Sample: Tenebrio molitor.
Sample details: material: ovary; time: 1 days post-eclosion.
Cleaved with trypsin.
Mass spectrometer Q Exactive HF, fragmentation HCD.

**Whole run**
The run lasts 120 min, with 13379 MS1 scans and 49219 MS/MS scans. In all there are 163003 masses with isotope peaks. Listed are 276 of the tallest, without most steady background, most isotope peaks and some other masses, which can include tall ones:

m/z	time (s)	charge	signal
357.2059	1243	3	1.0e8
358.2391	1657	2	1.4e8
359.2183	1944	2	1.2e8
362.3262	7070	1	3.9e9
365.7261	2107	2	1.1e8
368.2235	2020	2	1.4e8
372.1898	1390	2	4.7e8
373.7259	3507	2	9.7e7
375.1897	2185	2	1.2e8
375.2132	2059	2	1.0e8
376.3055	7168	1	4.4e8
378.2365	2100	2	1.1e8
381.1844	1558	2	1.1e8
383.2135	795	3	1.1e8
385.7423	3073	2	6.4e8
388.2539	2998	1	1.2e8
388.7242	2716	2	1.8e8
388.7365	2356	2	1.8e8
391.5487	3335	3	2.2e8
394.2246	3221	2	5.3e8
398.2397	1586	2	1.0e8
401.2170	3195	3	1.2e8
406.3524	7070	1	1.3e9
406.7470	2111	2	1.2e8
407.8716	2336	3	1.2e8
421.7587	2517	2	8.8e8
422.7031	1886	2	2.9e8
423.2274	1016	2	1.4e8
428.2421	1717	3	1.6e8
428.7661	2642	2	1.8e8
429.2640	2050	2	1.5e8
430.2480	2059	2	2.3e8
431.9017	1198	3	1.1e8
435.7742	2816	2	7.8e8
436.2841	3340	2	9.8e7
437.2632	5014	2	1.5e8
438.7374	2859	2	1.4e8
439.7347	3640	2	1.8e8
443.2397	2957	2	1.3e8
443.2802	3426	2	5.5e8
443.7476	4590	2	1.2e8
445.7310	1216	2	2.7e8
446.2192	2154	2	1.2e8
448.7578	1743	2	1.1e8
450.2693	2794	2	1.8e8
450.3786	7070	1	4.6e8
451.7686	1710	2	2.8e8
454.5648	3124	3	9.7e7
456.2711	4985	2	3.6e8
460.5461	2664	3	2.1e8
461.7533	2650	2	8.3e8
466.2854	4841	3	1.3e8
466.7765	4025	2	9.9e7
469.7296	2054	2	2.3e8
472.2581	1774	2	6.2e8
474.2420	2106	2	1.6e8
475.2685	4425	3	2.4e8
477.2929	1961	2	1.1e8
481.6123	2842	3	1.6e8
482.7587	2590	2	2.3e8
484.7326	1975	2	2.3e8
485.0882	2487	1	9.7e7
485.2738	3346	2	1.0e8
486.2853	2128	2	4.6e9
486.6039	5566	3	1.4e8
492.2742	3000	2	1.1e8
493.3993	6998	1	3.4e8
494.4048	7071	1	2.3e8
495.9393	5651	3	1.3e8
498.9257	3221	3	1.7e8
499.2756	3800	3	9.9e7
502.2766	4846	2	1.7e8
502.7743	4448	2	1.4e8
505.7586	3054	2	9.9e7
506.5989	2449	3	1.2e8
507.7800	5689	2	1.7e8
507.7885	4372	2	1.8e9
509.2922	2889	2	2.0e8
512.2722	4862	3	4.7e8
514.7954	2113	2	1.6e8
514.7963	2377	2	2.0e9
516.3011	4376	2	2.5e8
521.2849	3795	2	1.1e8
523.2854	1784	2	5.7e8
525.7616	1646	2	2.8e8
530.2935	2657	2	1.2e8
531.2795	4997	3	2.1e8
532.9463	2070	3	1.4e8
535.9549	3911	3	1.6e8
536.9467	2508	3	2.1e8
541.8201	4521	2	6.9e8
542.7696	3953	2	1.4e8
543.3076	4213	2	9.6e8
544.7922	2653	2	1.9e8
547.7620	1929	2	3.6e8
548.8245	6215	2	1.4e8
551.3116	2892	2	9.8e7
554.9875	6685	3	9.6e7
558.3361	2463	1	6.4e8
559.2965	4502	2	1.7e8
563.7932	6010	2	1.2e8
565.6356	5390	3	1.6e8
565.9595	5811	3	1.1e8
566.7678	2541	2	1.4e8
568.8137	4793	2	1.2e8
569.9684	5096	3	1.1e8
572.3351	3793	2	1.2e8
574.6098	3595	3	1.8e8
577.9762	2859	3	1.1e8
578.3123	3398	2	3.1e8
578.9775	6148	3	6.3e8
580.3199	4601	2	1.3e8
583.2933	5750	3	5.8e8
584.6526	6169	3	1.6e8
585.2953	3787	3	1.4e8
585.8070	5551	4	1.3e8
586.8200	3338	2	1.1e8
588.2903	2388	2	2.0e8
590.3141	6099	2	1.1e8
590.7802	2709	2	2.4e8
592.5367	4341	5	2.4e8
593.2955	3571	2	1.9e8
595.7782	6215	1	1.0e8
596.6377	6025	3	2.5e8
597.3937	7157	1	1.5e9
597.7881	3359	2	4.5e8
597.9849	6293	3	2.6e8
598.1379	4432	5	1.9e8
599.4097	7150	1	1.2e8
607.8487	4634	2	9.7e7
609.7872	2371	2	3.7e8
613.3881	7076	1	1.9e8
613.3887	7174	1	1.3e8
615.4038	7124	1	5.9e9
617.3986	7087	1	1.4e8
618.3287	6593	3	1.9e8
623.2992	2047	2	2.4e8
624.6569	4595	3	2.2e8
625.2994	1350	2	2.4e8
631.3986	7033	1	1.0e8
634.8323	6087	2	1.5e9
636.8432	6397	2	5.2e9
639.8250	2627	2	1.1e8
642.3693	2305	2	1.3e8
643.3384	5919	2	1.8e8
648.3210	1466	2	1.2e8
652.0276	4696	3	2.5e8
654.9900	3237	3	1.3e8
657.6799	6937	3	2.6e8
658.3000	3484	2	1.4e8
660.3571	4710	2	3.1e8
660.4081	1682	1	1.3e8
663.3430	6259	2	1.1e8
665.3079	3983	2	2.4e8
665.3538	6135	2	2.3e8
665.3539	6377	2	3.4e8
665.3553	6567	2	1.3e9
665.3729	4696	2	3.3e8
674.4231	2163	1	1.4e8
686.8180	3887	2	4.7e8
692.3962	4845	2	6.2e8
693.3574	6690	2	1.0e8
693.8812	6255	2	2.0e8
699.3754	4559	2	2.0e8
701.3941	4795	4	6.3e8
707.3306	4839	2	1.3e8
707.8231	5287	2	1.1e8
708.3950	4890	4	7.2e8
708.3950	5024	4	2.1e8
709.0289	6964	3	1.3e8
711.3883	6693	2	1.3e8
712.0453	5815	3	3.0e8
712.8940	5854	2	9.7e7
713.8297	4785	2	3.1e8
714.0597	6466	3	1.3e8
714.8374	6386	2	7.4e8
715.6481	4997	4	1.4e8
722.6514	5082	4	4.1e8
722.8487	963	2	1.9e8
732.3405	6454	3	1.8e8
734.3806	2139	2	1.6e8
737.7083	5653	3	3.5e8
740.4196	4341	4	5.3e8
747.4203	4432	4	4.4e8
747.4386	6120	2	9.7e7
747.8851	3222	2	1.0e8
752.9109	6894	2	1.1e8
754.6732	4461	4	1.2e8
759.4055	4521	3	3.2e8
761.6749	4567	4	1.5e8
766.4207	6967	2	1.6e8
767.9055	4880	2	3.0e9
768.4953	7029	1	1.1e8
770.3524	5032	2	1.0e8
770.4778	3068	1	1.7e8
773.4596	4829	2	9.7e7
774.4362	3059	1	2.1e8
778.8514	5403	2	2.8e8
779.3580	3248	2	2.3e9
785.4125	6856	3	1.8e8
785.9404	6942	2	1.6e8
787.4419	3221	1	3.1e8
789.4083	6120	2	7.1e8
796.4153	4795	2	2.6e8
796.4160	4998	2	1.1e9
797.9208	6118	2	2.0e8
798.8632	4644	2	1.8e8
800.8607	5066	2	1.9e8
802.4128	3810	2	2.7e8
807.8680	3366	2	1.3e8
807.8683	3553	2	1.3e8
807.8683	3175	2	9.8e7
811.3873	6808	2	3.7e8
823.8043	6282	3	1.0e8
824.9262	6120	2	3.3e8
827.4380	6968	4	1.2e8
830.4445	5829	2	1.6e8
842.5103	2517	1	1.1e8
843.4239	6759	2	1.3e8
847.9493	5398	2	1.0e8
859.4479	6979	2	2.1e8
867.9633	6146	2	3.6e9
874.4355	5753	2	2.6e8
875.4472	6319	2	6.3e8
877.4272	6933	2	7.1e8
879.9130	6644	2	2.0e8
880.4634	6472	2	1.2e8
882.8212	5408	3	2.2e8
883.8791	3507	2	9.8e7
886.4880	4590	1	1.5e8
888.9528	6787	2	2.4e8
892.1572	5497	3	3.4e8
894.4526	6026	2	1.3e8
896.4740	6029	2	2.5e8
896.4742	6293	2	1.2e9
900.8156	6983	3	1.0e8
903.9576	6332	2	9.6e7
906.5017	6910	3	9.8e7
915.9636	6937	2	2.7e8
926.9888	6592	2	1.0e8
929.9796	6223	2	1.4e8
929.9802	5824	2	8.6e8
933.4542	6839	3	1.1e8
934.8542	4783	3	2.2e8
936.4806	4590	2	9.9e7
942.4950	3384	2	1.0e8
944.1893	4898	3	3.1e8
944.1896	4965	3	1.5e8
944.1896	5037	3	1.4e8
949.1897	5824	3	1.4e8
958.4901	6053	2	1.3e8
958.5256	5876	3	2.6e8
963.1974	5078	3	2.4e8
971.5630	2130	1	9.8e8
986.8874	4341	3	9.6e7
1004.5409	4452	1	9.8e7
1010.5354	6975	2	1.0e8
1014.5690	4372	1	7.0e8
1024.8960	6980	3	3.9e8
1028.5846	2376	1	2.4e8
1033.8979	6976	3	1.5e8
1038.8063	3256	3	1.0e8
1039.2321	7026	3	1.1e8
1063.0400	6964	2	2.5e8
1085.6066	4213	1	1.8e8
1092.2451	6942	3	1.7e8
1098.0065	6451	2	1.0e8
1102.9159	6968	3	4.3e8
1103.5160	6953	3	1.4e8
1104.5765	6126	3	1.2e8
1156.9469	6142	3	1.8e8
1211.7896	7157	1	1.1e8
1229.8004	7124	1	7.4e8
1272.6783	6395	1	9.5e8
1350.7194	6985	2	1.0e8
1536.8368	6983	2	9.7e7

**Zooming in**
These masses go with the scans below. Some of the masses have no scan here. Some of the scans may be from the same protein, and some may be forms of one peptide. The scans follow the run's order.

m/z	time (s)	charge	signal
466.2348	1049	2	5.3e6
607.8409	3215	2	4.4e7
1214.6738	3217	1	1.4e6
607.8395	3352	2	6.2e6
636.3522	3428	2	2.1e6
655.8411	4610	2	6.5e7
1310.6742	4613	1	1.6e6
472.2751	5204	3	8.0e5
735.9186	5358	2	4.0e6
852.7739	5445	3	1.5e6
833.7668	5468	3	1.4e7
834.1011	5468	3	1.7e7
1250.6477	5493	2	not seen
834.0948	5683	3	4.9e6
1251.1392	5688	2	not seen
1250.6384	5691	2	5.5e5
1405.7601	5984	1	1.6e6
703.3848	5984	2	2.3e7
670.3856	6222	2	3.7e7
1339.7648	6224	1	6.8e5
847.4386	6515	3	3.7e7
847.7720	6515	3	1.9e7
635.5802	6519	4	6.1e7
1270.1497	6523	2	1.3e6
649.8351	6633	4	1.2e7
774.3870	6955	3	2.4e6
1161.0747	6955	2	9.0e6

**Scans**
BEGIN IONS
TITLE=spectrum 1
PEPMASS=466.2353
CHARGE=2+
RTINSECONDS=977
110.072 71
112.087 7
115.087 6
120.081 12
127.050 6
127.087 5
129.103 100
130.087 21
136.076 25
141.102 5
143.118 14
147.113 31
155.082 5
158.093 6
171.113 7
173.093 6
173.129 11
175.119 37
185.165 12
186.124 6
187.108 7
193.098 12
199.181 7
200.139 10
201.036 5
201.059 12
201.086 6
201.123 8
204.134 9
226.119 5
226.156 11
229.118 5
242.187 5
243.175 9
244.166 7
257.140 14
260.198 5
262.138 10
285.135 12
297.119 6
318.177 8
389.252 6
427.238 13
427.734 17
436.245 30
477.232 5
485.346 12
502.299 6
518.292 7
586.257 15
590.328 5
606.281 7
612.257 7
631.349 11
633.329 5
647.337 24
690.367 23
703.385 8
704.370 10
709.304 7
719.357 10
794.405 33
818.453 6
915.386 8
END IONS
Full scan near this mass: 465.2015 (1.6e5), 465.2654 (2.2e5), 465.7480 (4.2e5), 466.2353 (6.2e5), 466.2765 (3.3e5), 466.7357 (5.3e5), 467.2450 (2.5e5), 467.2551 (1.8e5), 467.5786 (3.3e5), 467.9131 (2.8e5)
Ions assigned: [(175.119, "y1"), (389.252, "y3"), (518.292, "y4"), (647.337, "y5"), (794.405, "y6"), (285.135, "b2"), (158.093, "y1-NH3"), (257.140, "a2"), (110.072, "immonium H"), (112.087, "immonium R-NH3"), (120.081, "immonium F")]
Likeliest peptide: HFEETLR
Posterior probability: 99%
Source protein: Apolipophorin (GEV33_014302, A0A8J6LD42)

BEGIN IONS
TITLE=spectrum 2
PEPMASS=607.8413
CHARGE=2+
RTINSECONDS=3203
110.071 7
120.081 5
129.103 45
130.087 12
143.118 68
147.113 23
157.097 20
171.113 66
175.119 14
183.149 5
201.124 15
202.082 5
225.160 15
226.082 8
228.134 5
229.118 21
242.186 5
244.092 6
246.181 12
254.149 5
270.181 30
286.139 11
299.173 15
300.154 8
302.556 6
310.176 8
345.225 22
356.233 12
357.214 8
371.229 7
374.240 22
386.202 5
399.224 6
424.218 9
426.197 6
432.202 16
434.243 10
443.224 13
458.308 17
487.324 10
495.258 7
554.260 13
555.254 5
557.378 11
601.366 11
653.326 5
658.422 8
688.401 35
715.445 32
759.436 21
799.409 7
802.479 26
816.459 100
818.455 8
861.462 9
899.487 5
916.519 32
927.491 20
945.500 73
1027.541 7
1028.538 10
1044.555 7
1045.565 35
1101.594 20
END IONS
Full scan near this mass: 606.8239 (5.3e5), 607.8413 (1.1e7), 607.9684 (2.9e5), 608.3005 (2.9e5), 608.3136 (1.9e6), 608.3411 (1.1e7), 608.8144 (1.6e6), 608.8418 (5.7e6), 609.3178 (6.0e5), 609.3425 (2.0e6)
Ions assigned: [(147.113, "y1"), (246.181, "y2"), (374.240, "y3"), (487.324, "y4"), (601.366, "y5"), (688.401, "y6"), (759.436, "y7"), (816.459, "y8"), (945.500, "y9"), (1101.594, "y11"), (171.113, "b2"), (270.181, "b3"), (399.224, "b4"), (129.103, "y1-H2O"), (130.087, "y1-NH3"), (357.214, "y3-NH3"), (927.491, "y9-H2O"), (1027.541, "y10-NH3"), (143.118, "a2"), (242.186, "a3"), (371.229, "a4"), (157.097, "int(GV)"), (201.124, "int(VE-CO)"), (202.082, "int(SN)"), (228.134, "int(NI)"), (229.118, "int(VE)"), (286.139, "int(GVE)"), (386.202, "int(ASNI)"), (443.224, "int(SNIQ)")]
Likeliest peptide: LGVEGASNIQVK
Posterior probability: 99%
Source protein: Apolipophorin (GEV33_014302, A0A8J6LD42)

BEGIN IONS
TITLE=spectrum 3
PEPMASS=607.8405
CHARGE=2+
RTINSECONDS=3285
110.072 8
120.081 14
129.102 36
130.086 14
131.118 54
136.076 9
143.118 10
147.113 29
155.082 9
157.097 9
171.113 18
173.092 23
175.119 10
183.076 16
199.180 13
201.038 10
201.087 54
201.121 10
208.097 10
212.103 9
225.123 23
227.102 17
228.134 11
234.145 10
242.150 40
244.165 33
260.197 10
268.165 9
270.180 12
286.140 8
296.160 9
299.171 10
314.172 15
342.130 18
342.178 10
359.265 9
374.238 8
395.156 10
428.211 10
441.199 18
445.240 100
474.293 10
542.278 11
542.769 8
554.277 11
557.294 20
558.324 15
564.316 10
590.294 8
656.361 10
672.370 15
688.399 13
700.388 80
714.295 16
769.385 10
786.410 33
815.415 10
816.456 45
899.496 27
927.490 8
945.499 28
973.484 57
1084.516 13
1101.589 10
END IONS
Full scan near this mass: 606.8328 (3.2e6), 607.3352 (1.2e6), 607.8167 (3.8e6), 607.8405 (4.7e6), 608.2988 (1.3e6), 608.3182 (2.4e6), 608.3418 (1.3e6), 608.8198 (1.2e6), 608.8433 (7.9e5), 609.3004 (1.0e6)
Same precursor as scan 2. The peaks in common include scan 2's b2, b3, y1, y3, y6, y8, y9 and y11.
Ions assigned: [(147.113, "y1"), (374.238, "y3"), (688.399, "y6"), (816.456, "y8"), (945.499, "y9"), (1101.589, "y11"), (171.113, "b2"), (270.180, "b3"), (129.102, "y1-H2O"), (130.086, "y1-NH3"), (927.490, "y9-H2O"), (143.118, "a2")]
Likeliest peptide: LGVEGASNIQVK
Posterior probability: 99%
Source protein: Apolipophorin (GEV33_014302, A0A8J6LD42)
Apparently also in the isolation window: LQGTDPEDVIK [z=2] - b2 242.150, y2 260.197, b3 299.171, y3 359.265, y4 474.293, y6 700.388, y7 815.415, y9 973.484

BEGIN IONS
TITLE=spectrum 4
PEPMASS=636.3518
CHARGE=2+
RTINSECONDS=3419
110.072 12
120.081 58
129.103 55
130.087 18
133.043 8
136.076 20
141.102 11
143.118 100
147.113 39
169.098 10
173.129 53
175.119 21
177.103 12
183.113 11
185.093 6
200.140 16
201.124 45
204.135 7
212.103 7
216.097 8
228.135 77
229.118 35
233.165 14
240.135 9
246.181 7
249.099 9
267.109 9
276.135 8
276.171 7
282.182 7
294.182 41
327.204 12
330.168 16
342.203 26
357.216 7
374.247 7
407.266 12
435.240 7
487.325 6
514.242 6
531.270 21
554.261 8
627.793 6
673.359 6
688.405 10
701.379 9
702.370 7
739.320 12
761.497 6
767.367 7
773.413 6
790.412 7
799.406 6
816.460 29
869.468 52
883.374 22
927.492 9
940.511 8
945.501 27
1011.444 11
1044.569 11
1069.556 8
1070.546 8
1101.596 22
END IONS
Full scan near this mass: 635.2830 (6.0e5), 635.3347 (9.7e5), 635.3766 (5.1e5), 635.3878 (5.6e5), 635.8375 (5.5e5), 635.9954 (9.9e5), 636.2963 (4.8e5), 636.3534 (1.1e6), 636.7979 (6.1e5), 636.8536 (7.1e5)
Compared with scan 2, this peptide measures about 57.02 Da heavier. The peaks in common include scan 2's y1, y2, y4, y6, y8, y9 and y11. Shifted by that mass: that scan's b2 to 228.135, b3 to 327.204.
Ions assigned: [(147.113, "y1"), (246.181, "y2"), (487.325, "y4"), (688.405, "y6"), (816.460, "y8"), (945.501, "y9"), (1044.569, "y10"), (1101.596, "y11"), (228.135, "b2"), (327.204, "b3"), (129.103, "y1-H2O"), (130.087, "y1-NH3"), (357.216, "y3-NH3"), (927.492, "y9-H2O"), (767.367, "b8-H2O"), (143.118, "a1"), (200.140, "a2"), (216.097, "int(GAS)")]
Likeliest peptide: [+57.0215]-LGVEGASNIQVK
Posterior probability: 90%
Source protein: Apolipophorin (GEV33_014302, A0A8J6LD42)

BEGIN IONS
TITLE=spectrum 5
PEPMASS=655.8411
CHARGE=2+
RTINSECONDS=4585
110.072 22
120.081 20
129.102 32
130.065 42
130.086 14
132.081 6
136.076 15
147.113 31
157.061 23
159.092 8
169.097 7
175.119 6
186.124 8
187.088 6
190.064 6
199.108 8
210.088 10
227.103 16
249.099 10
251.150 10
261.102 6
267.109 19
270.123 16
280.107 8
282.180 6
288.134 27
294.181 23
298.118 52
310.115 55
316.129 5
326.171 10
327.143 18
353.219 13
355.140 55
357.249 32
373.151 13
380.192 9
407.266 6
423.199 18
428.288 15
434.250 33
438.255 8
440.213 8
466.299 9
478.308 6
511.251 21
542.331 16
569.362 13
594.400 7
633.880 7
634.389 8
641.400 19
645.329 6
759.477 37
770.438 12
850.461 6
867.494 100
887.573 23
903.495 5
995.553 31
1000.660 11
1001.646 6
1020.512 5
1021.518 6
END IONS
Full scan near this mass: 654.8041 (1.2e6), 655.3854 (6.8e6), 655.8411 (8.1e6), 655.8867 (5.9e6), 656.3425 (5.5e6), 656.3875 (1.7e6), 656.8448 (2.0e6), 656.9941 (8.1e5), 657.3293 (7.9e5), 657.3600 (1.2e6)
Ions assigned: [(147.113, "y1"), (357.249, "y3"), (428.288, "y4"), (542.331, "y5"), (641.400, "y6"), (770.438, "y7"), (867.494, "y8"), (434.250, "y8^2"), (995.553, "y10"), (316.129, "b2"), (373.151, "b3"), (129.102, "y1-H2O"), (130.086, "y1-NH3"), (850.461, "y8-NH3"), (298.118, "b2-H2O"), (355.140, "b3-H2O"), (288.134, "a2"), (169.097, "int(AP)"), (199.108, "int(PE-CO)"), (227.103, "int(PE)"), (282.180, "int(APL)"), (326.171, "int(PEV)"), (440.213, "int(PEVN)"), (511.251, "int(PEVNA)"), (159.092, "immonium W")]
Likeliest peptide: EWGAPEVNAPLK
Posterior probability: 99%
Source protein: Apolipophorin (GEV33_014302, A0A8J6LD42)

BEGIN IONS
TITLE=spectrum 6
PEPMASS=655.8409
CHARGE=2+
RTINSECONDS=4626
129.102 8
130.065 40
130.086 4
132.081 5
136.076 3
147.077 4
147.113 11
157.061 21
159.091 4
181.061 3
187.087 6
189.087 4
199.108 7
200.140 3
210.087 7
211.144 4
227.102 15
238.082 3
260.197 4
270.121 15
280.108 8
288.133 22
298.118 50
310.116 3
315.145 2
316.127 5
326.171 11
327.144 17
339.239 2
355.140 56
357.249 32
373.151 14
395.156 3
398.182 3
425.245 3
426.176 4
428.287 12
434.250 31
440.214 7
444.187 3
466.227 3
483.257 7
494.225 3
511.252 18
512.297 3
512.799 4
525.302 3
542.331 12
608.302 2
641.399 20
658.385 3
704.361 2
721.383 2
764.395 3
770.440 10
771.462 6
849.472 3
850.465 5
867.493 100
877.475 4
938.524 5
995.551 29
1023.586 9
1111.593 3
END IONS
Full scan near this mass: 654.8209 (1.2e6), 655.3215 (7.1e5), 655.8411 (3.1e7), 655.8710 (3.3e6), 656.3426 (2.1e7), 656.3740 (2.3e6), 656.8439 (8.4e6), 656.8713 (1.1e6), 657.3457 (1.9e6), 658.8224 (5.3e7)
Same precursor as scan 5. The peaks in common include that scan's y3, y4, y5, y6, y7, y8, y8^2 and y10.
Ions assigned: [(147.113, "y1"), (260.197, "y2"), (357.249, "y3"), (428.287, "y4"), (542.331, "y5"), (641.399, "y6"), (770.440, "y7"), (867.493, "y8"), (434.250, "y8^2"), (938.524, "y9"), (995.551, "y10"), (316.127, "b2"), (373.151, "b3"), (444.187, "b4"), (129.102, "y1-H2O"), (130.086, "y1-NH3"), (339.239, "y3-H2O"), (525.302, "y5-NH3"), (850.465, "y8-NH3"), (425.245, "y8-H2O^2"), (298.118, "b2-H2O"), (355.140, "b3-H2O"), (426.176, "b4-H2O"), (288.133, "a2"), (199.108, "int(PE-CO)"), (211.144, "int(PL)"), (227.102, "int(PE)"), (315.145, "int(WGA)"), (326.171, "int(PEV)"), (440.214, "int(PEVN)"), (511.252, "int(PEVNA)"), (608.302, "int(PEVNAP)"), (159.091, "immonium W")]
Likeliest peptide: EWGAPEVNAPLK
Posterior probability: 99%
Source protein: Apolipophorin (GEV33_014302, A0A8J6LD42)

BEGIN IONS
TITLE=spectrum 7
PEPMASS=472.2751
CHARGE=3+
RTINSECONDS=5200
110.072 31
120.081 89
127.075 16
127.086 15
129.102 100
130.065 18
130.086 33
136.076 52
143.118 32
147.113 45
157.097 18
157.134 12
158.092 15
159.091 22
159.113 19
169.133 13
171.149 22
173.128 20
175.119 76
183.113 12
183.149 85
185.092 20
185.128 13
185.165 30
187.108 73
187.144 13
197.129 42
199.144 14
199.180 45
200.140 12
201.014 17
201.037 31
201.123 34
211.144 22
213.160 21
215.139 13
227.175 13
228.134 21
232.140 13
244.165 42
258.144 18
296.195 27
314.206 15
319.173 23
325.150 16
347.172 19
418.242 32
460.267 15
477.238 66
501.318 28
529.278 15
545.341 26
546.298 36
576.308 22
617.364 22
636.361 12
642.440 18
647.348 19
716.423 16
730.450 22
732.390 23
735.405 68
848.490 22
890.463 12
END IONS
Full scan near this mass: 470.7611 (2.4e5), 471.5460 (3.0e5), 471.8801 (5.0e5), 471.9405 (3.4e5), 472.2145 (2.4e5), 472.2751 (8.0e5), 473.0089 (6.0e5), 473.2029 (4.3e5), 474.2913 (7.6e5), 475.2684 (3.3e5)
Ions assigned: [(175.119, "y1"), (232.140, "y2"), (319.173, "y3"), (418.242, "y4"), (546.298, "y5"), (732.390, "y7"), (890.463, "y9"), (201.123, "b2"), (314.206, "b3"), (158.092, "y1-NH3"), (529.278, "y5-NH3"), (183.113, "b2-H2O"), (296.195, "b3-H2O"), (173.128, "a2")]
Likeliest peptide: ISLIPSASVQVSGR selected as M+1
Posterior probability: 99%
Source protein: Apolipophorin (GEV33_014302, A0A8J6LD42)

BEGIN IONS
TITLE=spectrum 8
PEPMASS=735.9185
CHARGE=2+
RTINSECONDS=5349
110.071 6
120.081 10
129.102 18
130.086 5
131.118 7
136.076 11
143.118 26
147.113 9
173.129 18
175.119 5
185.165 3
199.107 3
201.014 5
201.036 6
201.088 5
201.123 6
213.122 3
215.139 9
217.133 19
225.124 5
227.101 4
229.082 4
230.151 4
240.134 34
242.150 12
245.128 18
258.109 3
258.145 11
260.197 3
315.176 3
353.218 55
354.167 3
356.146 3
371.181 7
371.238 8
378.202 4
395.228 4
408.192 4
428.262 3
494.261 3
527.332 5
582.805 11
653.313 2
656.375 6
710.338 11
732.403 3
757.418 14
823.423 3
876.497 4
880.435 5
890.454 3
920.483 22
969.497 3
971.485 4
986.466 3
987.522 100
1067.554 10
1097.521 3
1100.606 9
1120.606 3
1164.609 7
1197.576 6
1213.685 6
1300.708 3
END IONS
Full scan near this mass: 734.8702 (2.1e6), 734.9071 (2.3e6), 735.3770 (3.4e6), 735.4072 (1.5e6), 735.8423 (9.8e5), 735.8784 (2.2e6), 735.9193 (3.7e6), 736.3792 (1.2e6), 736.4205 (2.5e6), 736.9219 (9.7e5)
Ions assigned: [(175.119, "y1"), (732.403, "y7"), (890.454, "y9"), (987.522, "y10"), (494.261, "y10^2"), (1100.606, "y11"), (1213.685, "y12"), (1300.708, "y13"), (258.145, "b2"), (969.497, "y10-H2O"), (240.134, "b2-H2O"), (353.218, "b3-H2O"), (143.118, "a1"), (230.151, "a2"), (173.129, "int(SL-CO)"), (201.123, "int(SL)")]
Likeliest peptide: [+57.0215]-ISLIPSASVQVSGR
Posterior probability: 85%
Alternatives: another sequence or form (prob. 15%)
Source protein: Apolipophorin (GEV33_014302, A0A8J6LD42)

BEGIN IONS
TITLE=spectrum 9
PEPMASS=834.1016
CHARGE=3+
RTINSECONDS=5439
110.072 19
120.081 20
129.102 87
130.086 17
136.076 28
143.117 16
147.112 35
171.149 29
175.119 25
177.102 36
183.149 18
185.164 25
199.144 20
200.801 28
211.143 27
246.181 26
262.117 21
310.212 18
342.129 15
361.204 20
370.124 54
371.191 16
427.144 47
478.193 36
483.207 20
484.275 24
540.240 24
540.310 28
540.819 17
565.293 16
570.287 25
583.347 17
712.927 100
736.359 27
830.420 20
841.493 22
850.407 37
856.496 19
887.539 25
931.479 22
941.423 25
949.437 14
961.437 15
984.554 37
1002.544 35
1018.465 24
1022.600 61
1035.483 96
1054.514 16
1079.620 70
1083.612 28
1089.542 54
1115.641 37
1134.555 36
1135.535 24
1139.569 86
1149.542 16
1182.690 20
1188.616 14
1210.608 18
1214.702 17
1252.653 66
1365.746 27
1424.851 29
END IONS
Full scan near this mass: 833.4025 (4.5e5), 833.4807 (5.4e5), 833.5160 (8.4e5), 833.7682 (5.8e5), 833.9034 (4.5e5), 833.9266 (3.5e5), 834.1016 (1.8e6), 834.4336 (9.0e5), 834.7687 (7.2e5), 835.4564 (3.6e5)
Ions assigned: [(147.112, "y1"), (246.181, "y2"), (361.204, "y3"), (565.293, "y5"), (736.359, "y7"), (850.407, "y8"), (1035.483, "y10"), (1134.555, "y11"), (199.144, "b2"), (1139.569, "b12"), (570.287, "b12^2"), (1252.653, "b13"), (1365.746, "b14"), (129.102, "y1-H2O"), (130.086, "y1-NH3"), (961.437, "y9-NH3"), (1018.465, "y10-NH3"), (171.149, "a2"), (110.072, "immonium H"), (120.081, "immonium F")]
Likeliest peptide: VVSTLHTATGGDLLVGQNGNGFDVK selected as M+1
Posterior probability: 90%
Source protein: Apolipophorin (GEV33_014302, A0A8J6LD42)

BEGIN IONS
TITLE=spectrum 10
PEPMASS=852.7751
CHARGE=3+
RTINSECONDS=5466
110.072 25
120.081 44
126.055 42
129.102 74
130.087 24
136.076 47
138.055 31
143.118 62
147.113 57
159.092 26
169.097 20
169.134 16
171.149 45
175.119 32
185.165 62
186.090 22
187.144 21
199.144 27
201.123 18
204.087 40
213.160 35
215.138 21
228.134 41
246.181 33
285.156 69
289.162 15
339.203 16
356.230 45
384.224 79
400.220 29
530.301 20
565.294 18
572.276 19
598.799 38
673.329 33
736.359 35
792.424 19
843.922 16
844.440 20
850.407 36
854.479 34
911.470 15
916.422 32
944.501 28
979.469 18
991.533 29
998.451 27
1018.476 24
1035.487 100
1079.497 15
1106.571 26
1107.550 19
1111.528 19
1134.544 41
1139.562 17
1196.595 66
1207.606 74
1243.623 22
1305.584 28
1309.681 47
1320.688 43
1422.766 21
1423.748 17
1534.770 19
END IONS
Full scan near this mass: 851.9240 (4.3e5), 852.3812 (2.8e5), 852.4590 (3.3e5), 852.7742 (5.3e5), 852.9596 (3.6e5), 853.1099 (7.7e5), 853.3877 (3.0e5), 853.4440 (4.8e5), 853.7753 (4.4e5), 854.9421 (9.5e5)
Ions assigned: [(147.113, "y1"), (246.181, "y2"), (565.294, "y5"), (736.359, "y7"), (850.407, "y8"), (1035.487, "y10"), (1134.544, "y11"), (199.144, "b2"), (1196.595, "b12"), (598.799, "b12^2"), (1309.681, "b13"), (1422.766, "b14"), (129.102, "y1-H2O"), (130.087, "y1-NH3"), (1018.476, "y10-NH3"), (171.149, "a2"), (285.156, "int(VGQ)"), (110.072, "immonium H"), (120.081, "immonium F")]
Likeliest peptide: VVSTLH[+57.0215]TATGGDLLVGQNGNGFDVK
Posterior probability: 15%
Alternatives: VVSTLHTATGGD[+57.0215]LLVGQNGNGFDVK (prob. 10%); another sequence or form (prob. 75%)
Source protein: Apolipophorin (GEV33_014302, A0A8J6LD42), if the peptide is right

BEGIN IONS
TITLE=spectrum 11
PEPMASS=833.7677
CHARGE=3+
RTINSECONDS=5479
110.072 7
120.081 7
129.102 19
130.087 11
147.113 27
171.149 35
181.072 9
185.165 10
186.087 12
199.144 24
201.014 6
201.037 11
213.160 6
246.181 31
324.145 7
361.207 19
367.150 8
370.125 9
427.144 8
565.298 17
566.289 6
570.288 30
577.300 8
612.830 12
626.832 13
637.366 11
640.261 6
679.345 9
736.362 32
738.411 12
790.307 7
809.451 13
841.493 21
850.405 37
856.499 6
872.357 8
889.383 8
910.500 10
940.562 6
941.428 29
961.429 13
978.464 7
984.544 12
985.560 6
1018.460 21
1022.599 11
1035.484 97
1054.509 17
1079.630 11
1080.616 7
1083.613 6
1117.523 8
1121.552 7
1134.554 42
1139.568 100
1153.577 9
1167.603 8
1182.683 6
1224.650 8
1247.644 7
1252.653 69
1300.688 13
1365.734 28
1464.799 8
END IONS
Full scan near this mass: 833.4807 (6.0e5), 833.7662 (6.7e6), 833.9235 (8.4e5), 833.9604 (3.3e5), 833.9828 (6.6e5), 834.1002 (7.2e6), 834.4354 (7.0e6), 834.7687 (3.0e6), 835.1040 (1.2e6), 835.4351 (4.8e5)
Ions assigned: [(147.113, "y1"), (246.181, "y2"), (361.207, "y3"), (565.298, "y5"), (679.345, "y6"), (736.362, "y7"), (850.405, "y8"), (978.464, "y9"), (1035.484, "y10"), (1134.554, "y11"), (1247.644, "y12"), (199.144, "b2"), (637.366, "b6"), (738.411, "b7"), (809.451, "b8"), (910.500, "b9"), (1139.568, "b12"), (570.288, "b12^2"), (1252.653, "b13"), (626.832, "b13^2"), (1365.734, "b14"), (1464.799, "b15"), (129.102, "y1-H2O"), (130.087, "y1-NH3"), (961.429, "y9-NH3"), (1018.460, "y10-NH3"), (1117.523, "y11-NH3"), (1121.552, "b12-H2O"), (171.149, "a2"), (1224.650, "a13"), (185.165, "int(LV-CO)"), (186.087, "int(GQ)"), (213.160, "int(LV)"), (110.072, "immonium H"), (120.081, "immonium F")]
Likeliest peptide: VVSTLHTATGGDLLVGQNGNGFDVK
Posterior probability: 99%
Source protein: Apolipophorin (GEV33_014302, A0A8J6LD42)

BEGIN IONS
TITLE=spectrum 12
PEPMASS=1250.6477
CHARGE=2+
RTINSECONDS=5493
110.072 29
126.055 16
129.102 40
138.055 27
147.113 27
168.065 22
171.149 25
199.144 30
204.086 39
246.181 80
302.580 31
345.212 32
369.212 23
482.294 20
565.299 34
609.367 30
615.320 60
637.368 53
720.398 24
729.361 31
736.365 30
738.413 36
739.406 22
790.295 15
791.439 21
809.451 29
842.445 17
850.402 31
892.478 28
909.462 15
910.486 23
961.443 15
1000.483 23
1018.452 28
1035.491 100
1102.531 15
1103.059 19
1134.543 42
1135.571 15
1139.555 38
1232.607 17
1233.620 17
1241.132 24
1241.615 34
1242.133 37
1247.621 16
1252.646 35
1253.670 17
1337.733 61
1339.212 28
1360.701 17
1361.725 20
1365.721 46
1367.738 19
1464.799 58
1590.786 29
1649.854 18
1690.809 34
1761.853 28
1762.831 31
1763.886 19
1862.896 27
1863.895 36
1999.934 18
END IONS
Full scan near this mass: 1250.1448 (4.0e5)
Ions assigned: [(147.113, "y1"), (246.181, "y2"), (565.299, "y5"), (736.365, "y7"), (850.402, "y8"), (1035.491, "y10"), (1134.543, "y11"), (1247.621, "y12"), (1360.701, "y13"), (1690.809, "y17"), (1761.853, "y18"), (1862.896, "y19"), (1999.934, "y20"), (1000.483, "y20^2"), (199.144, "b2"), (637.368, "b6"), (738.413, "b7"), (809.451, "b8"), (910.486, "b9"), (1139.555, "b12"), (1252.646, "b13"), (1365.721, "b14"), (1464.799, "b15"), (1649.854, "b17"), (1763.886, "b18"), (129.102, "y1-H2O"), (961.443, "y9-NH3"), (1018.452, "y10-NH3"), (615.320, "y12-H2O^2"), (729.361, "y14-H2O^2"), (369.212, "b4-H2O"), (482.294, "b5-H2O"), (720.398, "b7-H2O"), (791.439, "b8-H2O"), (892.478, "b9-H2O"), (171.149, "a2"), (609.367, "a6"), (1337.733, "a14"), (1241.132, "prec-H2O^2"), (1241.615, "prec-NH3^2"), (110.072, "immonium H"), (1863.895, "y19 isotope")]
Likeliest peptide: VVSTLHTATGGDLLVGQNGNGFDVK selected as M+1
Posterior probability: 99%
Source protein: Apolipophorin (GEV33_014302, A0A8J6LD42)

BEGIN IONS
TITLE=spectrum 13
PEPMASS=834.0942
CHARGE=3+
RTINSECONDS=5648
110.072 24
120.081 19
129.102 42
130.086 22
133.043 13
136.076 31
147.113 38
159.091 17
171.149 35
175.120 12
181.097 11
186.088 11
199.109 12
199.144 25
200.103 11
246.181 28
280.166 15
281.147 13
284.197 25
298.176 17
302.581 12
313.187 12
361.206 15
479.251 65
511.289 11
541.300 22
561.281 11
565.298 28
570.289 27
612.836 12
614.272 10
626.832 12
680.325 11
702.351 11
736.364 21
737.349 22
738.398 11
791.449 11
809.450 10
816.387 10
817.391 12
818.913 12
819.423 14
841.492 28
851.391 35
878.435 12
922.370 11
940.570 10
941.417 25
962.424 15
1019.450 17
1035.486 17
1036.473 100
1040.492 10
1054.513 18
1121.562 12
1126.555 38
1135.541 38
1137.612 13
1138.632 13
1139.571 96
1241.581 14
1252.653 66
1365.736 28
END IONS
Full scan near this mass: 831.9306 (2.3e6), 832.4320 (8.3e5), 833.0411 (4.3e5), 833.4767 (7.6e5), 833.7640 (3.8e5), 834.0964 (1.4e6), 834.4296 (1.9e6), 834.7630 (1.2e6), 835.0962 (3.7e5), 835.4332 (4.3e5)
Compared with scan 11, this peptide measures about 0.98 Da heavier. The peaks in common include scan 11's b12^2, b13, b13^2, b14, y1, y2, y3 and y5. Shifted by that mass: scan 11's y6 to 680.325, y7 to 737.349, y8 to 851.391, y10 to 1036.473, y11 to 1135.541.
Ions assigned: [(147.113, "y1"), (246.181, "y2"), (361.206, "y3"), (565.298, "y5"), (680.325, "y6"), (737.349, "y7"), (851.391, "y8"), (1036.473, "y10"), (1135.541, "y11"), (199.144, "b2"), (809.450, "b8"), (1139.571, "b12"), (570.289, "b12^2"), (1252.653, "b13"), (626.832, "b13^2"), (1365.736, "b14"), (129.102, "y1-H2O"), (130.086, "y1-NH3"), (962.424, "y9-NH3"), (1019.450, "y10-NH3"), (791.449, "b8-H2O"), (1121.562, "b12-H2O"), (561.281, "b12-H2O^2"), (171.149, "a2"), (186.088, "int(GQ)"), (110.072, "immonium H"), (120.081, "immonium F")]
Likeliest peptide: VVSTLHTATGGDLLVGQNGN[+0.9840]GFDVK
Posterior probability: 90%
Alternatives: VVSTLHTATGGDLLVGQN[+0.9840]GNGFDVK (prob. 5%)
Source protein: Apolipophorin (GEV33_014302, A0A8J6LD42)

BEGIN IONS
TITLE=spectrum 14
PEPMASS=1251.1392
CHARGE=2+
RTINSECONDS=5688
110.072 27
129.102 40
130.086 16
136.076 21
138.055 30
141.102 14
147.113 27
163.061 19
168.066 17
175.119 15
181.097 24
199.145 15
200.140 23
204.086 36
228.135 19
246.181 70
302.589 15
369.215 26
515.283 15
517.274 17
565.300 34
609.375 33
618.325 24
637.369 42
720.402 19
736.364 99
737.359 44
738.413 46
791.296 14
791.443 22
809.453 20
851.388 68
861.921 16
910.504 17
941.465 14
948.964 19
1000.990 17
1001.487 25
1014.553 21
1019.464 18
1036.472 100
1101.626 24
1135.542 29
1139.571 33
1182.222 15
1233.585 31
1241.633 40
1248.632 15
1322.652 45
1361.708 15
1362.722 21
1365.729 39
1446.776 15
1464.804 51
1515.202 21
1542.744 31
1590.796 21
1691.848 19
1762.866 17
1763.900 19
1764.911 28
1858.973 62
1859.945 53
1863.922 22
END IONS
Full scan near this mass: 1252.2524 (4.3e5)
Ions assigned: [(147.113, "y1"), (246.181, "y2"), (565.300, "y5"), (736.364, "y7"), (851.388, "y8"), (1036.472, "y10"), (1135.542, "y11"), (1248.632, "y12"), (1361.708, "y13"), (1590.796, "y16"), (1691.848, "y17"), (1762.866, "y18"), (1863.922, "y19"), (1000.990, "y20^2"), (199.145, "b2"), (637.369, "b6"), (738.413, "b7"), (809.453, "b8"), (910.504, "b9"), (1139.571, "b12"), (1365.729, "b14"), (1464.804, "b15"), (1764.911, "b18"), (129.102, "y1-H2O"), (130.086, "y1-NH3"), (369.215, "b4-H2O"), (720.402, "b7-H2O"), (791.443, "b8-H2O"), (609.375, "a6"), (1241.633, "prec-H2O^2"), (110.072, "immonium H"), (1001.487, "y20^2 isotope"), (1362.722, "y13 isotope")]
Likeliest peptide: VVSTLHTATGGDLLVGQN[+0.9840]GNGFDVK selected as M+1
Posterior probability: 90%
Source protein: Apolipophorin (GEV33_014302, A0A8J6LD42)

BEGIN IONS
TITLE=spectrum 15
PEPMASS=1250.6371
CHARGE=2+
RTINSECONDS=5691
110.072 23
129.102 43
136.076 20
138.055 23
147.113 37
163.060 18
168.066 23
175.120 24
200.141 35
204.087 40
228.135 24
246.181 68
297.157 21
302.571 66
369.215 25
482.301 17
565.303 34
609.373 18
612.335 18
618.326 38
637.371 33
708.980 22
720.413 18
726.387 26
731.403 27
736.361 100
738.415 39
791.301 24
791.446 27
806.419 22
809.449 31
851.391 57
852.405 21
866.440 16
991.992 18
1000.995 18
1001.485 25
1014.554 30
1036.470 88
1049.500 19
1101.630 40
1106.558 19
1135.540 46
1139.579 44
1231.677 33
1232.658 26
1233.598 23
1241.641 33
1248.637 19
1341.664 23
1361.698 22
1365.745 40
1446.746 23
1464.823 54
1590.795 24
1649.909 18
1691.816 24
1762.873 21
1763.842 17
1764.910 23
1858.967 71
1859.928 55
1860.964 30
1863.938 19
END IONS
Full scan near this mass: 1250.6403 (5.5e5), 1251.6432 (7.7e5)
Same neutral mass as scan 13, in a different charge state. A modification may sit on another residue here, which would move the fragments between the two sites. Recurring here: that scan's b12, b14, y1, y2, y5, y8, y10 and y11.
Ions assigned: [(147.113, "y1"), (246.181, "y2"), (565.303, "y5"), (736.361, "y7"), (851.391, "y8"), (1036.470, "y10"), (1135.540, "y11"), (1248.637, "y12"), (1361.698, "y13"), (1590.795, "y16"), (1691.816, "y17"), (1762.873, "y18"), (1863.938, "y19"), (1000.995, "y20^2"), (637.371, "b6"), (738.415, "b7"), (809.449, "b8"), (1139.579, "b12"), (1365.745, "b14"), (1464.823, "b15"), (1649.909, "b17"), (1764.910, "b18"), (129.102, "y1-H2O"), (991.992, "y20-H2O^2"), (369.215, "b4-H2O"), (482.301, "b5-H2O"), (720.413, "b7-H2O"), (791.446, "b8-H2O"), (609.373, "a6"), (1241.641, "prec-H2O^2"), (110.072, "immonium H")]
Likeliest peptide: VVSTLHTATGGDLLVGQN[+0.9840]GNGFDVK
Posterior probability: 98%
Source protein: Apolipophorin (GEV33_014302, A0A8J6LD42)

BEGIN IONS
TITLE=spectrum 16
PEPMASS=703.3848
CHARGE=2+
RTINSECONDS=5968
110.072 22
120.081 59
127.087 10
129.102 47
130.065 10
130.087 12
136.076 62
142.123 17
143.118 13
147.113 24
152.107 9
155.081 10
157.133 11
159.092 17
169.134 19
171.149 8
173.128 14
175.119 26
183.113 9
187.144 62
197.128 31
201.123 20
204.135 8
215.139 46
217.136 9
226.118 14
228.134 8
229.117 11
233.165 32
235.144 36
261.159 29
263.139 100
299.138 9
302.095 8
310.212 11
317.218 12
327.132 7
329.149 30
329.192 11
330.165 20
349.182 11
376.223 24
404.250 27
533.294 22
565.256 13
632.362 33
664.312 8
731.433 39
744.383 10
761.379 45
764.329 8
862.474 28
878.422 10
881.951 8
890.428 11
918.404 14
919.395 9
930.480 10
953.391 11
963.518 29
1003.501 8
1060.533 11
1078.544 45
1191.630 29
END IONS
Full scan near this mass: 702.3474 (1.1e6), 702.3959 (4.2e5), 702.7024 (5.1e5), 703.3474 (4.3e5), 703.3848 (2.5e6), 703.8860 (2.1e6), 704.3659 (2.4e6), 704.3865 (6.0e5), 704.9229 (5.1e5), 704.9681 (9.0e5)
Ions assigned: [(147.113, "y1"), (317.218, "y3"), (404.250, "y4"), (533.294, "y5"), (632.362, "y6"), (731.433, "y7"), (862.474, "y8"), (963.518, "y9"), (1078.544, "y10"), (1191.630, "y11"), (215.139, "b2"), (129.102, "y1-H2O"), (130.087, "y1-NH3"), (1060.533, "y10-H2O"), (197.128, "b2-H2O"), (310.212, "b3-H2O"), (187.144, "a2"), (330.165, "int(TLD)")]
Likeliest peptide: LTLDTMVVESGLK
Posterior probability: 99%
Source protein: Apolipophorin (GEV33_014302, A0A8J6LD42)

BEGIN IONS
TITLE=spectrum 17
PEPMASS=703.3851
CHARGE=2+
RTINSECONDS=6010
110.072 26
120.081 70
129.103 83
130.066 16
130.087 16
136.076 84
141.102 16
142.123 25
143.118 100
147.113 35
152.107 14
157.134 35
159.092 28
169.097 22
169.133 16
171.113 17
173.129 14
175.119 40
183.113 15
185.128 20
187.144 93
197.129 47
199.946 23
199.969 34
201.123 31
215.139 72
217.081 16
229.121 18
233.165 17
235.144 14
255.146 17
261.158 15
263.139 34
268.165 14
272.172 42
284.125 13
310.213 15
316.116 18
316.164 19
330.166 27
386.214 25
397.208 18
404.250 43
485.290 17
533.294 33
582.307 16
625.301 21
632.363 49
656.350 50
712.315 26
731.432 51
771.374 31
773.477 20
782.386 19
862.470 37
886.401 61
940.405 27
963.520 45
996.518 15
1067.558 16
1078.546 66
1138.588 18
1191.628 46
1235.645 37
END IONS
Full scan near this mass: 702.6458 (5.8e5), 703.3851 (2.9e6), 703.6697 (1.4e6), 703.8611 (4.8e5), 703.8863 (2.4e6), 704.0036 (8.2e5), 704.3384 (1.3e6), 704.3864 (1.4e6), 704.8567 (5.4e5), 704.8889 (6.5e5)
Same precursor as scan 16. Recurring here: that scan's y4, y5, y6, y7, y8, y9, y10 and y11.
Ions assigned: [(147.113, "y1"), (404.250, "y4"), (533.294, "y5"), (632.363, "y6"), (731.432, "y7"), (862.470, "y8"), (963.520, "y9"), (1078.546, "y10"), (1191.628, "y11"), (215.139, "b2"), (129.103, "y1-H2O"), (130.087, "y1-NH3"), (197.129, "b2-H2O"), (310.213, "b3-H2O"), (187.144, "a2"), (330.166, "int(TLD)")]
Likeliest peptide: LTLDTMVVESGLK
Posterior probability: 99%
Source protein: Apolipophorin (GEV33_014302, A0A8J6LD42)

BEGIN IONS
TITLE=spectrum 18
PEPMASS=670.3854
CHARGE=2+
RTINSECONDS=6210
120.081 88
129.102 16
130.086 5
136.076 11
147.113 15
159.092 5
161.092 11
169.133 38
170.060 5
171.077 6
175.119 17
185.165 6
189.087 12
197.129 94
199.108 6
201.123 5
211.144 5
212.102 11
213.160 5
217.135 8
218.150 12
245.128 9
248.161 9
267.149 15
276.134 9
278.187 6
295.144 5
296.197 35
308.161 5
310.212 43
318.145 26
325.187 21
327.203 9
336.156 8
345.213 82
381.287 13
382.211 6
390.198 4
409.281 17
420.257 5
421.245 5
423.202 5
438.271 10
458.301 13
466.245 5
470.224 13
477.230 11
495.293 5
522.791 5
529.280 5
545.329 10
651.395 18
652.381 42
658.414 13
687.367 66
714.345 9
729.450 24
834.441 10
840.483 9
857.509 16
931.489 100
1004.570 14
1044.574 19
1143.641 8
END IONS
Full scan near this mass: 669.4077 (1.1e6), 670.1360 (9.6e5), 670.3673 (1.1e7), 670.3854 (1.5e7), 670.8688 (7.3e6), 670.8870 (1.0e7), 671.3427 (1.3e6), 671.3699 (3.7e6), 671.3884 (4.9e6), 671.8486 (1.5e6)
Ions assigned: [(147.113, "y1"), (218.150, "y2"), (390.198, "y4"), (477.230, "y5"), (687.367, "y7"), (834.441, "y8"), (931.489, "y9"), (466.245, "y9^2"), (1044.574, "y10"), (522.791, "y10^2"), (1143.641, "y11"), (197.129, "b2"), (296.197, "b3"), (409.281, "b4"), (129.102, "y1-H2O"), (130.086, "y1-NH3"), (201.123, "y2-NH3"), (278.187, "b3-H2O"), (169.133, "a2"), (381.287, "a4"), (185.165, "int(VL-CO)"), (211.144, "int(LP)"), (213.160, "int(VL)"), (217.135, "int(PF-CO)"), (245.128, "int(PF)"), (310.212, "int(PVL)"), (470.224, "int(PLSGD)"), (120.081, "immonium F")]
Likeliest peptide: VPVLPFPLSGDAK
Posterior probability: 99%
Source protein: Apolipophorin (GEV33_014302, A0A8J6LD42)
Apparently also in the isolation window: TSFFQALSIPTK [z=2] - b2 189.087, y2 248.161, b3 336.156, y3 345.213, y5 545.329, y6 658.414, y7 729.450, y8 857.509

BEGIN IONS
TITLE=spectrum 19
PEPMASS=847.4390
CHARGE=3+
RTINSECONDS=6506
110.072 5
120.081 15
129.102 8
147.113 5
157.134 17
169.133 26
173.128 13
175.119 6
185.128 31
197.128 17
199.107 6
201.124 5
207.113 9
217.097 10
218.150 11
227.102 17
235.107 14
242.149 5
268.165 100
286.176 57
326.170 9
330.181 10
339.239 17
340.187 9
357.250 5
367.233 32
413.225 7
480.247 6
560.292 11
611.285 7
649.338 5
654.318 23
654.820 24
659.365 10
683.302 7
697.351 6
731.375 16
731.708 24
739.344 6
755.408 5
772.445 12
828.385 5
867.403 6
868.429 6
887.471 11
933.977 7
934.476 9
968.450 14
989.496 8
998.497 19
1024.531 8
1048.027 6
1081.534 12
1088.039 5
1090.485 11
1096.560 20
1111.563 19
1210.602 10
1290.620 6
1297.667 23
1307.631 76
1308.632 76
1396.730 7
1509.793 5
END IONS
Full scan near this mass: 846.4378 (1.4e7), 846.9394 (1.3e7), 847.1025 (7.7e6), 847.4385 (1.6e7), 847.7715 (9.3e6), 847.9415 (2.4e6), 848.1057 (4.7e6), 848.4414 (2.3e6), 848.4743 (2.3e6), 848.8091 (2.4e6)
Ions assigned: [(175.119, "y1"), (413.225, "y3"), (207.113, "y3^2"), (560.292, "y4"), (659.365, "y5"), (330.181, "y5^2"), (772.445, "y6"), (887.471, "y7"), (1024.531, "y8"), (1111.563, "y9"), (1297.667, "y11"), (649.338, "y11^2"), (1396.730, "y12"), (755.408, "y13^2"), (933.977, "y16^2"), (998.497, "y17^2"), (1048.027, "y18^2"), (1096.560, "y19^2"), (731.375, "y19^3"), (235.107, "b2"), (868.429, "y15-NH3^2"), (989.496, "y17-H2O^2"), (1088.039, "y19-NH3^2"), (217.097, "b2-H2O"), (268.165, "int(VSV-H2O)"), (286.176, "int(VSV)"), (326.170, "int(PVE)"), (683.302, "int(PVENQD)"), (110.072, "immonium H"), (120.081, "immonium F"), (731.708, "y19^3 isotope"), (934.476, "y16^2 isotope")]
Likeliest peptide: FSLPVENQDLVSVSHDIVFHTR selected as M+1
Posterior probability: 99%
Source protein: Apolipophorin (GEV33_014302, A0A8J6LD42)

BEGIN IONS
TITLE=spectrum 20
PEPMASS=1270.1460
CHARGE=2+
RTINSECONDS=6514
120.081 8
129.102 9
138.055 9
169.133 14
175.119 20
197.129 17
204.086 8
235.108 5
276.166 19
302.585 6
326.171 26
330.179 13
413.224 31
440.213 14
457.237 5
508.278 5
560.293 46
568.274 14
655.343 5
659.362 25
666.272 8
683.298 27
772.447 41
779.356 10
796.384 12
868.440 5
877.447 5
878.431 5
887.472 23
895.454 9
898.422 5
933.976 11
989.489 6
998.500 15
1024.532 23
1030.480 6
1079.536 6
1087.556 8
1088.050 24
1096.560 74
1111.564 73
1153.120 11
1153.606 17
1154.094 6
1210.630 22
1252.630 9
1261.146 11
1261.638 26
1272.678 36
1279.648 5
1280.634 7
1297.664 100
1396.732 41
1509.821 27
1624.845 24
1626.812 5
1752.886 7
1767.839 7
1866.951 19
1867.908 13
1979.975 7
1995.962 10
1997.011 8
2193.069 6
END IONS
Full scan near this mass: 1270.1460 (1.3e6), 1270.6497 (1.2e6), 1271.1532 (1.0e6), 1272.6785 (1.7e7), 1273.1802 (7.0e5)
Ions assigned: [(175.119, "y1"), (276.166, "y2"), (413.224, "y3"), (560.293, "y4"), (659.362, "y5"), (772.447, "y6"), (887.472, "y7"), (1024.532, "y8"), (1111.564, "y9"), (1210.630, "y10"), (1297.664, "y11"), (1396.732, "y12"), (1509.821, "y13"), (1624.845, "y14"), (1752.886, "y15"), (1866.951, "y16"), (933.976, "y16^2"), (998.500, "y17^2"), (1096.560, "y19^2"), (235.108, "b2"), (1030.480, "b9"), (1767.839, "b16"), (1279.648, "y11-H2O"), (1280.634, "y11-NH3"), (868.440, "y15-NH3^2"), (989.489, "y17-H2O^2"), (1087.556, "y19-H2O^2"), (1088.050, "y19-NH3^2"), (330.179, "b3-H2O"), (655.343, "b6-H2O"), (898.422, "b8-NH3"), (1261.146, "prec-H2O^2"), (1261.638, "prec-NH3^2"), (169.133, "int(PV-CO)"), (197.129, "int(PV)"), (326.171, "int(PVE)"), (440.213, "int(PVEN)"), (568.274, "int(PVENQ)"), (683.298, "int(PVENQD)"), (120.081, "immonium F")]
Likeliest peptide: FSLPVENQDLVSVSHDIVFHTR
Posterior probability: 99%
Source protein: Apolipophorin (GEV33_014302, A0A8J6LD42)

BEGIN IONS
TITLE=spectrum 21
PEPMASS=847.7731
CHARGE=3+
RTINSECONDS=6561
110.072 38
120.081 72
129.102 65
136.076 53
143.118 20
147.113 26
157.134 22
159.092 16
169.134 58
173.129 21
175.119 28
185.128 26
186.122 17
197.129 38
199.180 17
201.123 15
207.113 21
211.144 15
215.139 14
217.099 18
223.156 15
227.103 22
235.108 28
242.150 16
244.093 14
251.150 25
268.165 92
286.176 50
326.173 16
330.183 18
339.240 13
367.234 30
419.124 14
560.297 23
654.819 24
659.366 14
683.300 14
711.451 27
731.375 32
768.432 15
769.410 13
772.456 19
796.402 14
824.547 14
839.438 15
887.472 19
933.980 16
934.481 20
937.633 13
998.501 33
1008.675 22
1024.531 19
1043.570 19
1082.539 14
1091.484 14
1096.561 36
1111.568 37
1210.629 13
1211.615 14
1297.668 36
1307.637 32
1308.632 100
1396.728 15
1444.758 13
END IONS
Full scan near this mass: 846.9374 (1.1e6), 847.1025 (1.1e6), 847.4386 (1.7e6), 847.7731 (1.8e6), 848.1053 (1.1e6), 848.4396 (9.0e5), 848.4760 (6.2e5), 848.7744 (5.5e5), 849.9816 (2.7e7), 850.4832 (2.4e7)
Ions assigned: [(175.119, "y1"), (207.113, "y3^2"), (560.297, "y4"), (659.366, "y5"), (330.183, "y5^2"), (772.456, "y6"), (887.472, "y7"), (1024.531, "y8"), (1111.568, "y9"), (1210.629, "y10"), (1297.668, "y11"), (1396.728, "y12"), (933.980, "y16^2"), (998.501, "y17^2"), (1096.561, "y19^2"), (731.375, "y19^3"), (235.108, "b2"), (217.099, "b2-H2O"), (268.165, "int(VSV-H2O)"), (286.176, "int(VSV)"), (326.173, "int(PVE)"), (683.300, "int(PVENQD)"), (110.072, "immonium H"), (120.081, "immonium F"), (934.481, "y16^2 isotope")]
Likeliest peptide: FSLPVENQDLVSVSHDIVFHTR selected as M+2
Posterior probability: 99%
Source protein: Apolipophorin (GEV33_014302, A0A8J6LD42)

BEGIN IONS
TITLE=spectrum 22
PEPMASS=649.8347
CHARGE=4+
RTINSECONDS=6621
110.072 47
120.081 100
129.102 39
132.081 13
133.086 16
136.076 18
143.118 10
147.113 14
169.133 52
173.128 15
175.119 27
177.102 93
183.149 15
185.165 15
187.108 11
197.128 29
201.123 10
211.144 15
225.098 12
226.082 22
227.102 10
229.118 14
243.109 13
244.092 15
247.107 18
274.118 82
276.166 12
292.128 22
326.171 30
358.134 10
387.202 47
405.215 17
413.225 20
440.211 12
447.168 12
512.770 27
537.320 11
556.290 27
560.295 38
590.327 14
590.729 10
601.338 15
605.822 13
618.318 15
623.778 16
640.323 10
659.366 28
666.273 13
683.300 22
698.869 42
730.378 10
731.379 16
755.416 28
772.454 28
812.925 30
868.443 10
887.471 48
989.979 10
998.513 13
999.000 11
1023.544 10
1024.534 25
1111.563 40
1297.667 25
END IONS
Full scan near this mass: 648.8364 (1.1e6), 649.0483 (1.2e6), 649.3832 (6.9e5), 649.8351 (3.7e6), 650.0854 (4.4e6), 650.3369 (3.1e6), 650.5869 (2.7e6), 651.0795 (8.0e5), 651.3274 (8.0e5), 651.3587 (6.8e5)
Relative to scan 20, this peptide measures about 57.03 Da heavier. Recurring here: that scan's y4, y5, y6, y7, y8, y9, y11 and y17^2.
Ions assigned: [(175.119, "y1"), (276.166, "y2"), (413.225, "y3"), (560.295, "y4"), (659.366, "y5"), (772.454, "y6"), (887.471, "y7"), (1024.534, "y8"), (512.770, "y8^2"), (1111.563, "y9"), (556.290, "y9^2"), (605.822, "y10^2"), (1297.667, "y11"), (698.869, "y12^2"), (755.416, "y13^2"), (812.925, "y14^2"), (998.513, "y17^2"), (731.379, "y19^3"), (292.128, "b2"), (405.215, "b3"), (601.338, "b5"), (730.378, "b6"), (640.323, "y11-H2O^2"), (868.443, "y15-NH3^2"), (989.979, "y17-NH3^2"), (274.118, "b2-H2O"), (387.202, "b3-H2O"), (177.102, "a1"), (169.133, "int(PV-CO)"), (173.128, "int(SL-CO)"), (183.149, "int(LP-CO)"), (187.108, "int(VS)"), (197.128, "int(PV)"), (201.123, "int(SL)"), (211.144, "int(LP)"), (225.098, "int(SH)"), (226.082, "int(EN-H2O)"), (229.118, "int(VE)"), (243.109, "int(NQ)"), (244.092, "int(EN)"), (326.171, "int(PVE)"), (358.134, "int(NQD)"), (683.300, "int(PVENQD)"), (110.072, "immonium H"), (120.081, "immonium F")]
Likeliest peptide: [+57.0215]-FSLPVENQDLVSVSHDIVFHTR
Posterior probability: 70%
Alternatives: another sequence or form (prob. 30%)
Source protein: Apolipophorin (GEV33_014302, A0A8J6LD42), if the peptide is right

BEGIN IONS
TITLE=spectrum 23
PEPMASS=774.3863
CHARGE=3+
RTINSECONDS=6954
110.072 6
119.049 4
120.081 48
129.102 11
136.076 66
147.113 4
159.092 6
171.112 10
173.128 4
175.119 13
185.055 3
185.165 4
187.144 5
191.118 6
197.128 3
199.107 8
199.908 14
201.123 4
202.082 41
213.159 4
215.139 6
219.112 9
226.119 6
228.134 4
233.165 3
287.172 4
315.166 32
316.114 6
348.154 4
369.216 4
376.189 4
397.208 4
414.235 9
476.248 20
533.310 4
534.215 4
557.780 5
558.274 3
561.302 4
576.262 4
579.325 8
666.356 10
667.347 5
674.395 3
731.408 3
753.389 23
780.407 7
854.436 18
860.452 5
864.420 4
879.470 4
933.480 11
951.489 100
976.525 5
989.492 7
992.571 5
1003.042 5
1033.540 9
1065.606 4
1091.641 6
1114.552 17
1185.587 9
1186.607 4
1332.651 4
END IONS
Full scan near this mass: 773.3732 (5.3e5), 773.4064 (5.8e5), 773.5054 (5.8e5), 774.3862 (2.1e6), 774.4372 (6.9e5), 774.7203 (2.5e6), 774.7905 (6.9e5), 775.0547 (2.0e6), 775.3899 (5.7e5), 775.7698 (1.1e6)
Ions assigned: [(175.119, "y1"), (579.325, "y5"), (666.356, "y6"), (753.389, "y7"), (854.436, "y8"), (951.489, "y9"), (476.248, "y9^2"), (1114.552, "y10"), (557.780, "y10^2"), (1185.587, "y11"), (1332.651, "y12"), (202.082, "b2"), (315.166, "b3"), (414.235, "b4"), (561.302, "b5"), (860.452, "b8"), (989.492, "b9"), (933.480, "y9-H2O"), (185.055, "b2-NH3"), (397.208, "b4-NH3"), (287.172, "a3"), (533.310, "a5"), (171.112, "int(PT-CO)"), (185.165, "int(LV-CO)"), (191.118, "int(FA-CO)"), (199.107, "int(PT)"), (213.159, "int(LV)"), (219.112, "int(FA)"), (228.134, "int(NL)"), (316.114, "int(DAE)"), (348.154, "int(AEF)"), (376.189, "int(FLD)"), (120.081, "immonium F"), (136.076, "immonium Y")]
Likeliest peptide: SNLVFLDAEFAYPTSSGYALR
Posterior probability: 99%
Source protein: Apolipophorin (GEV33_014302, A0A8J6LD42)

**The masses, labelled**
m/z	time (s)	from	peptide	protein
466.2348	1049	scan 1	HFEETLR	Apolipophorin (A0A8J6LD42)
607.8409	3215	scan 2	LGVEGASNIQVK	Apolipophorin (A0A8J6LD42)
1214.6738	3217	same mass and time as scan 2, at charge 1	LGVEGASNIQVK	Apolipophorin (A0A8J6LD42)
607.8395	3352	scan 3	LGVEGASNIQVK	Apolipophorin (A0A8J6LD42)
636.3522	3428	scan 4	[+57.0215]-LGVEGASNIQVK	Apolipophorin (A0A8J6LD42)
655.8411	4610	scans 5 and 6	EWGAPEVNAPLK	Apolipophorin (A0A8J6LD42)
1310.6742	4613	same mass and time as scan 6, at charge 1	EWGAPEVNAPLK	Apolipophorin (A0A8J6LD42)
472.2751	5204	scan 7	ISLIPSASVQVSGR selected as M+1	Apolipophorin (A0A8J6LD42)
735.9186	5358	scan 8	[+57.0215]-ISLIPSASVQVSGR	Apolipophorin (A0A8J6LD42)
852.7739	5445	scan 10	VVSTLH[+57.0215]TATGGDLLVGQNGNGFDVK (only a guess)	Apolipophorin (A0A8J6LD42), if the peptide is right
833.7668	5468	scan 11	VVSTLHTATGGDLLVGQNGNGFDVK	Apolipophorin (A0A8J6LD42)
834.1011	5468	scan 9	VVSTLHTATGGDLLVGQNGNGFDVK selected as M+1	Apolipophorin (A0A8J6LD42)
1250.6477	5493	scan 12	VVSTLHTATGGDLLVGQNGNGFDVK selected as M+1	Apolipophorin (A0A8J6LD42)
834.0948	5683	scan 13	VVSTLHTATGGDLLVGQNGN[+0.9840]GFDVK (site uncertain)	Apolipophorin (A0A8J6LD42)
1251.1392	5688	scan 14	VVSTLHTATGGDLLVGQN[+0.9840]GNGFDVK selected as M+1	Apolipophorin (A0A8J6LD42)
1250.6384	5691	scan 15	VVSTLHTATGGDLLVGQN[+0.9840]GNGFDVK	Apolipophorin (A0A8J6LD42)
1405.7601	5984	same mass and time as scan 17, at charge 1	LTLDTMVVESGLK	Apolipophorin (A0A8J6LD42)
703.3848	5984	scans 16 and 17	LTLDTMVVESGLK	Apolipophorin (A0A8J6LD42)
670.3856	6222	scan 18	VPVLPFPLSGDAK	Apolipophorin (A0A8J6LD42)
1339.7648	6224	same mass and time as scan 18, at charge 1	VPVLPFPLSGDAK	Apolipophorin (A0A8J6LD42)
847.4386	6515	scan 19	FSLPVENQDLVSVSHDIVFHTR selected as M+1	Apolipophorin (A0A8J6LD42)
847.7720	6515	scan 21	FSLPVENQDLVSVSHDIVFHTR selected as M+2	Apolipophorin (A0A8J6LD42)
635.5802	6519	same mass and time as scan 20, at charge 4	FSLPVENQDLVSVSHDIVFHTR	Apolipophorin (A0A8J6LD42)
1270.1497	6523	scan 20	FSLPVENQDLVSVSHDIVFHTR	Apolipophorin (A0A8J6LD42)
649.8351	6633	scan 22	[+57.0215]-FSLPVENQDLVSVSHDIVFHTR (uncertain)	Apolipophorin (A0A8J6LD42), if the peptide is right
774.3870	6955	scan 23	SNLVFLDAEFAYPTSSGYALR	Apolipophorin (A0A8J6LD42)
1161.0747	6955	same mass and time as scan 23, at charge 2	SNLVFLDAEFAYPTSSGYALR	Apolipophorin (A0A8J6LD42)

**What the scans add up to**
- Scans 1, 2, 3, 4, 5, 6, 7, 8, 9, 11, 12, 13, 14, 15, 16, 17, 18, 19, 20, 21 and 23: 9 peptides of Apolipophorin (GEV33_014302, A0A8J6LD42). These scans cover residues 789-828, 847-932 and 968-980 of its 3355 residues. Scans 10 and 22 may belong here too.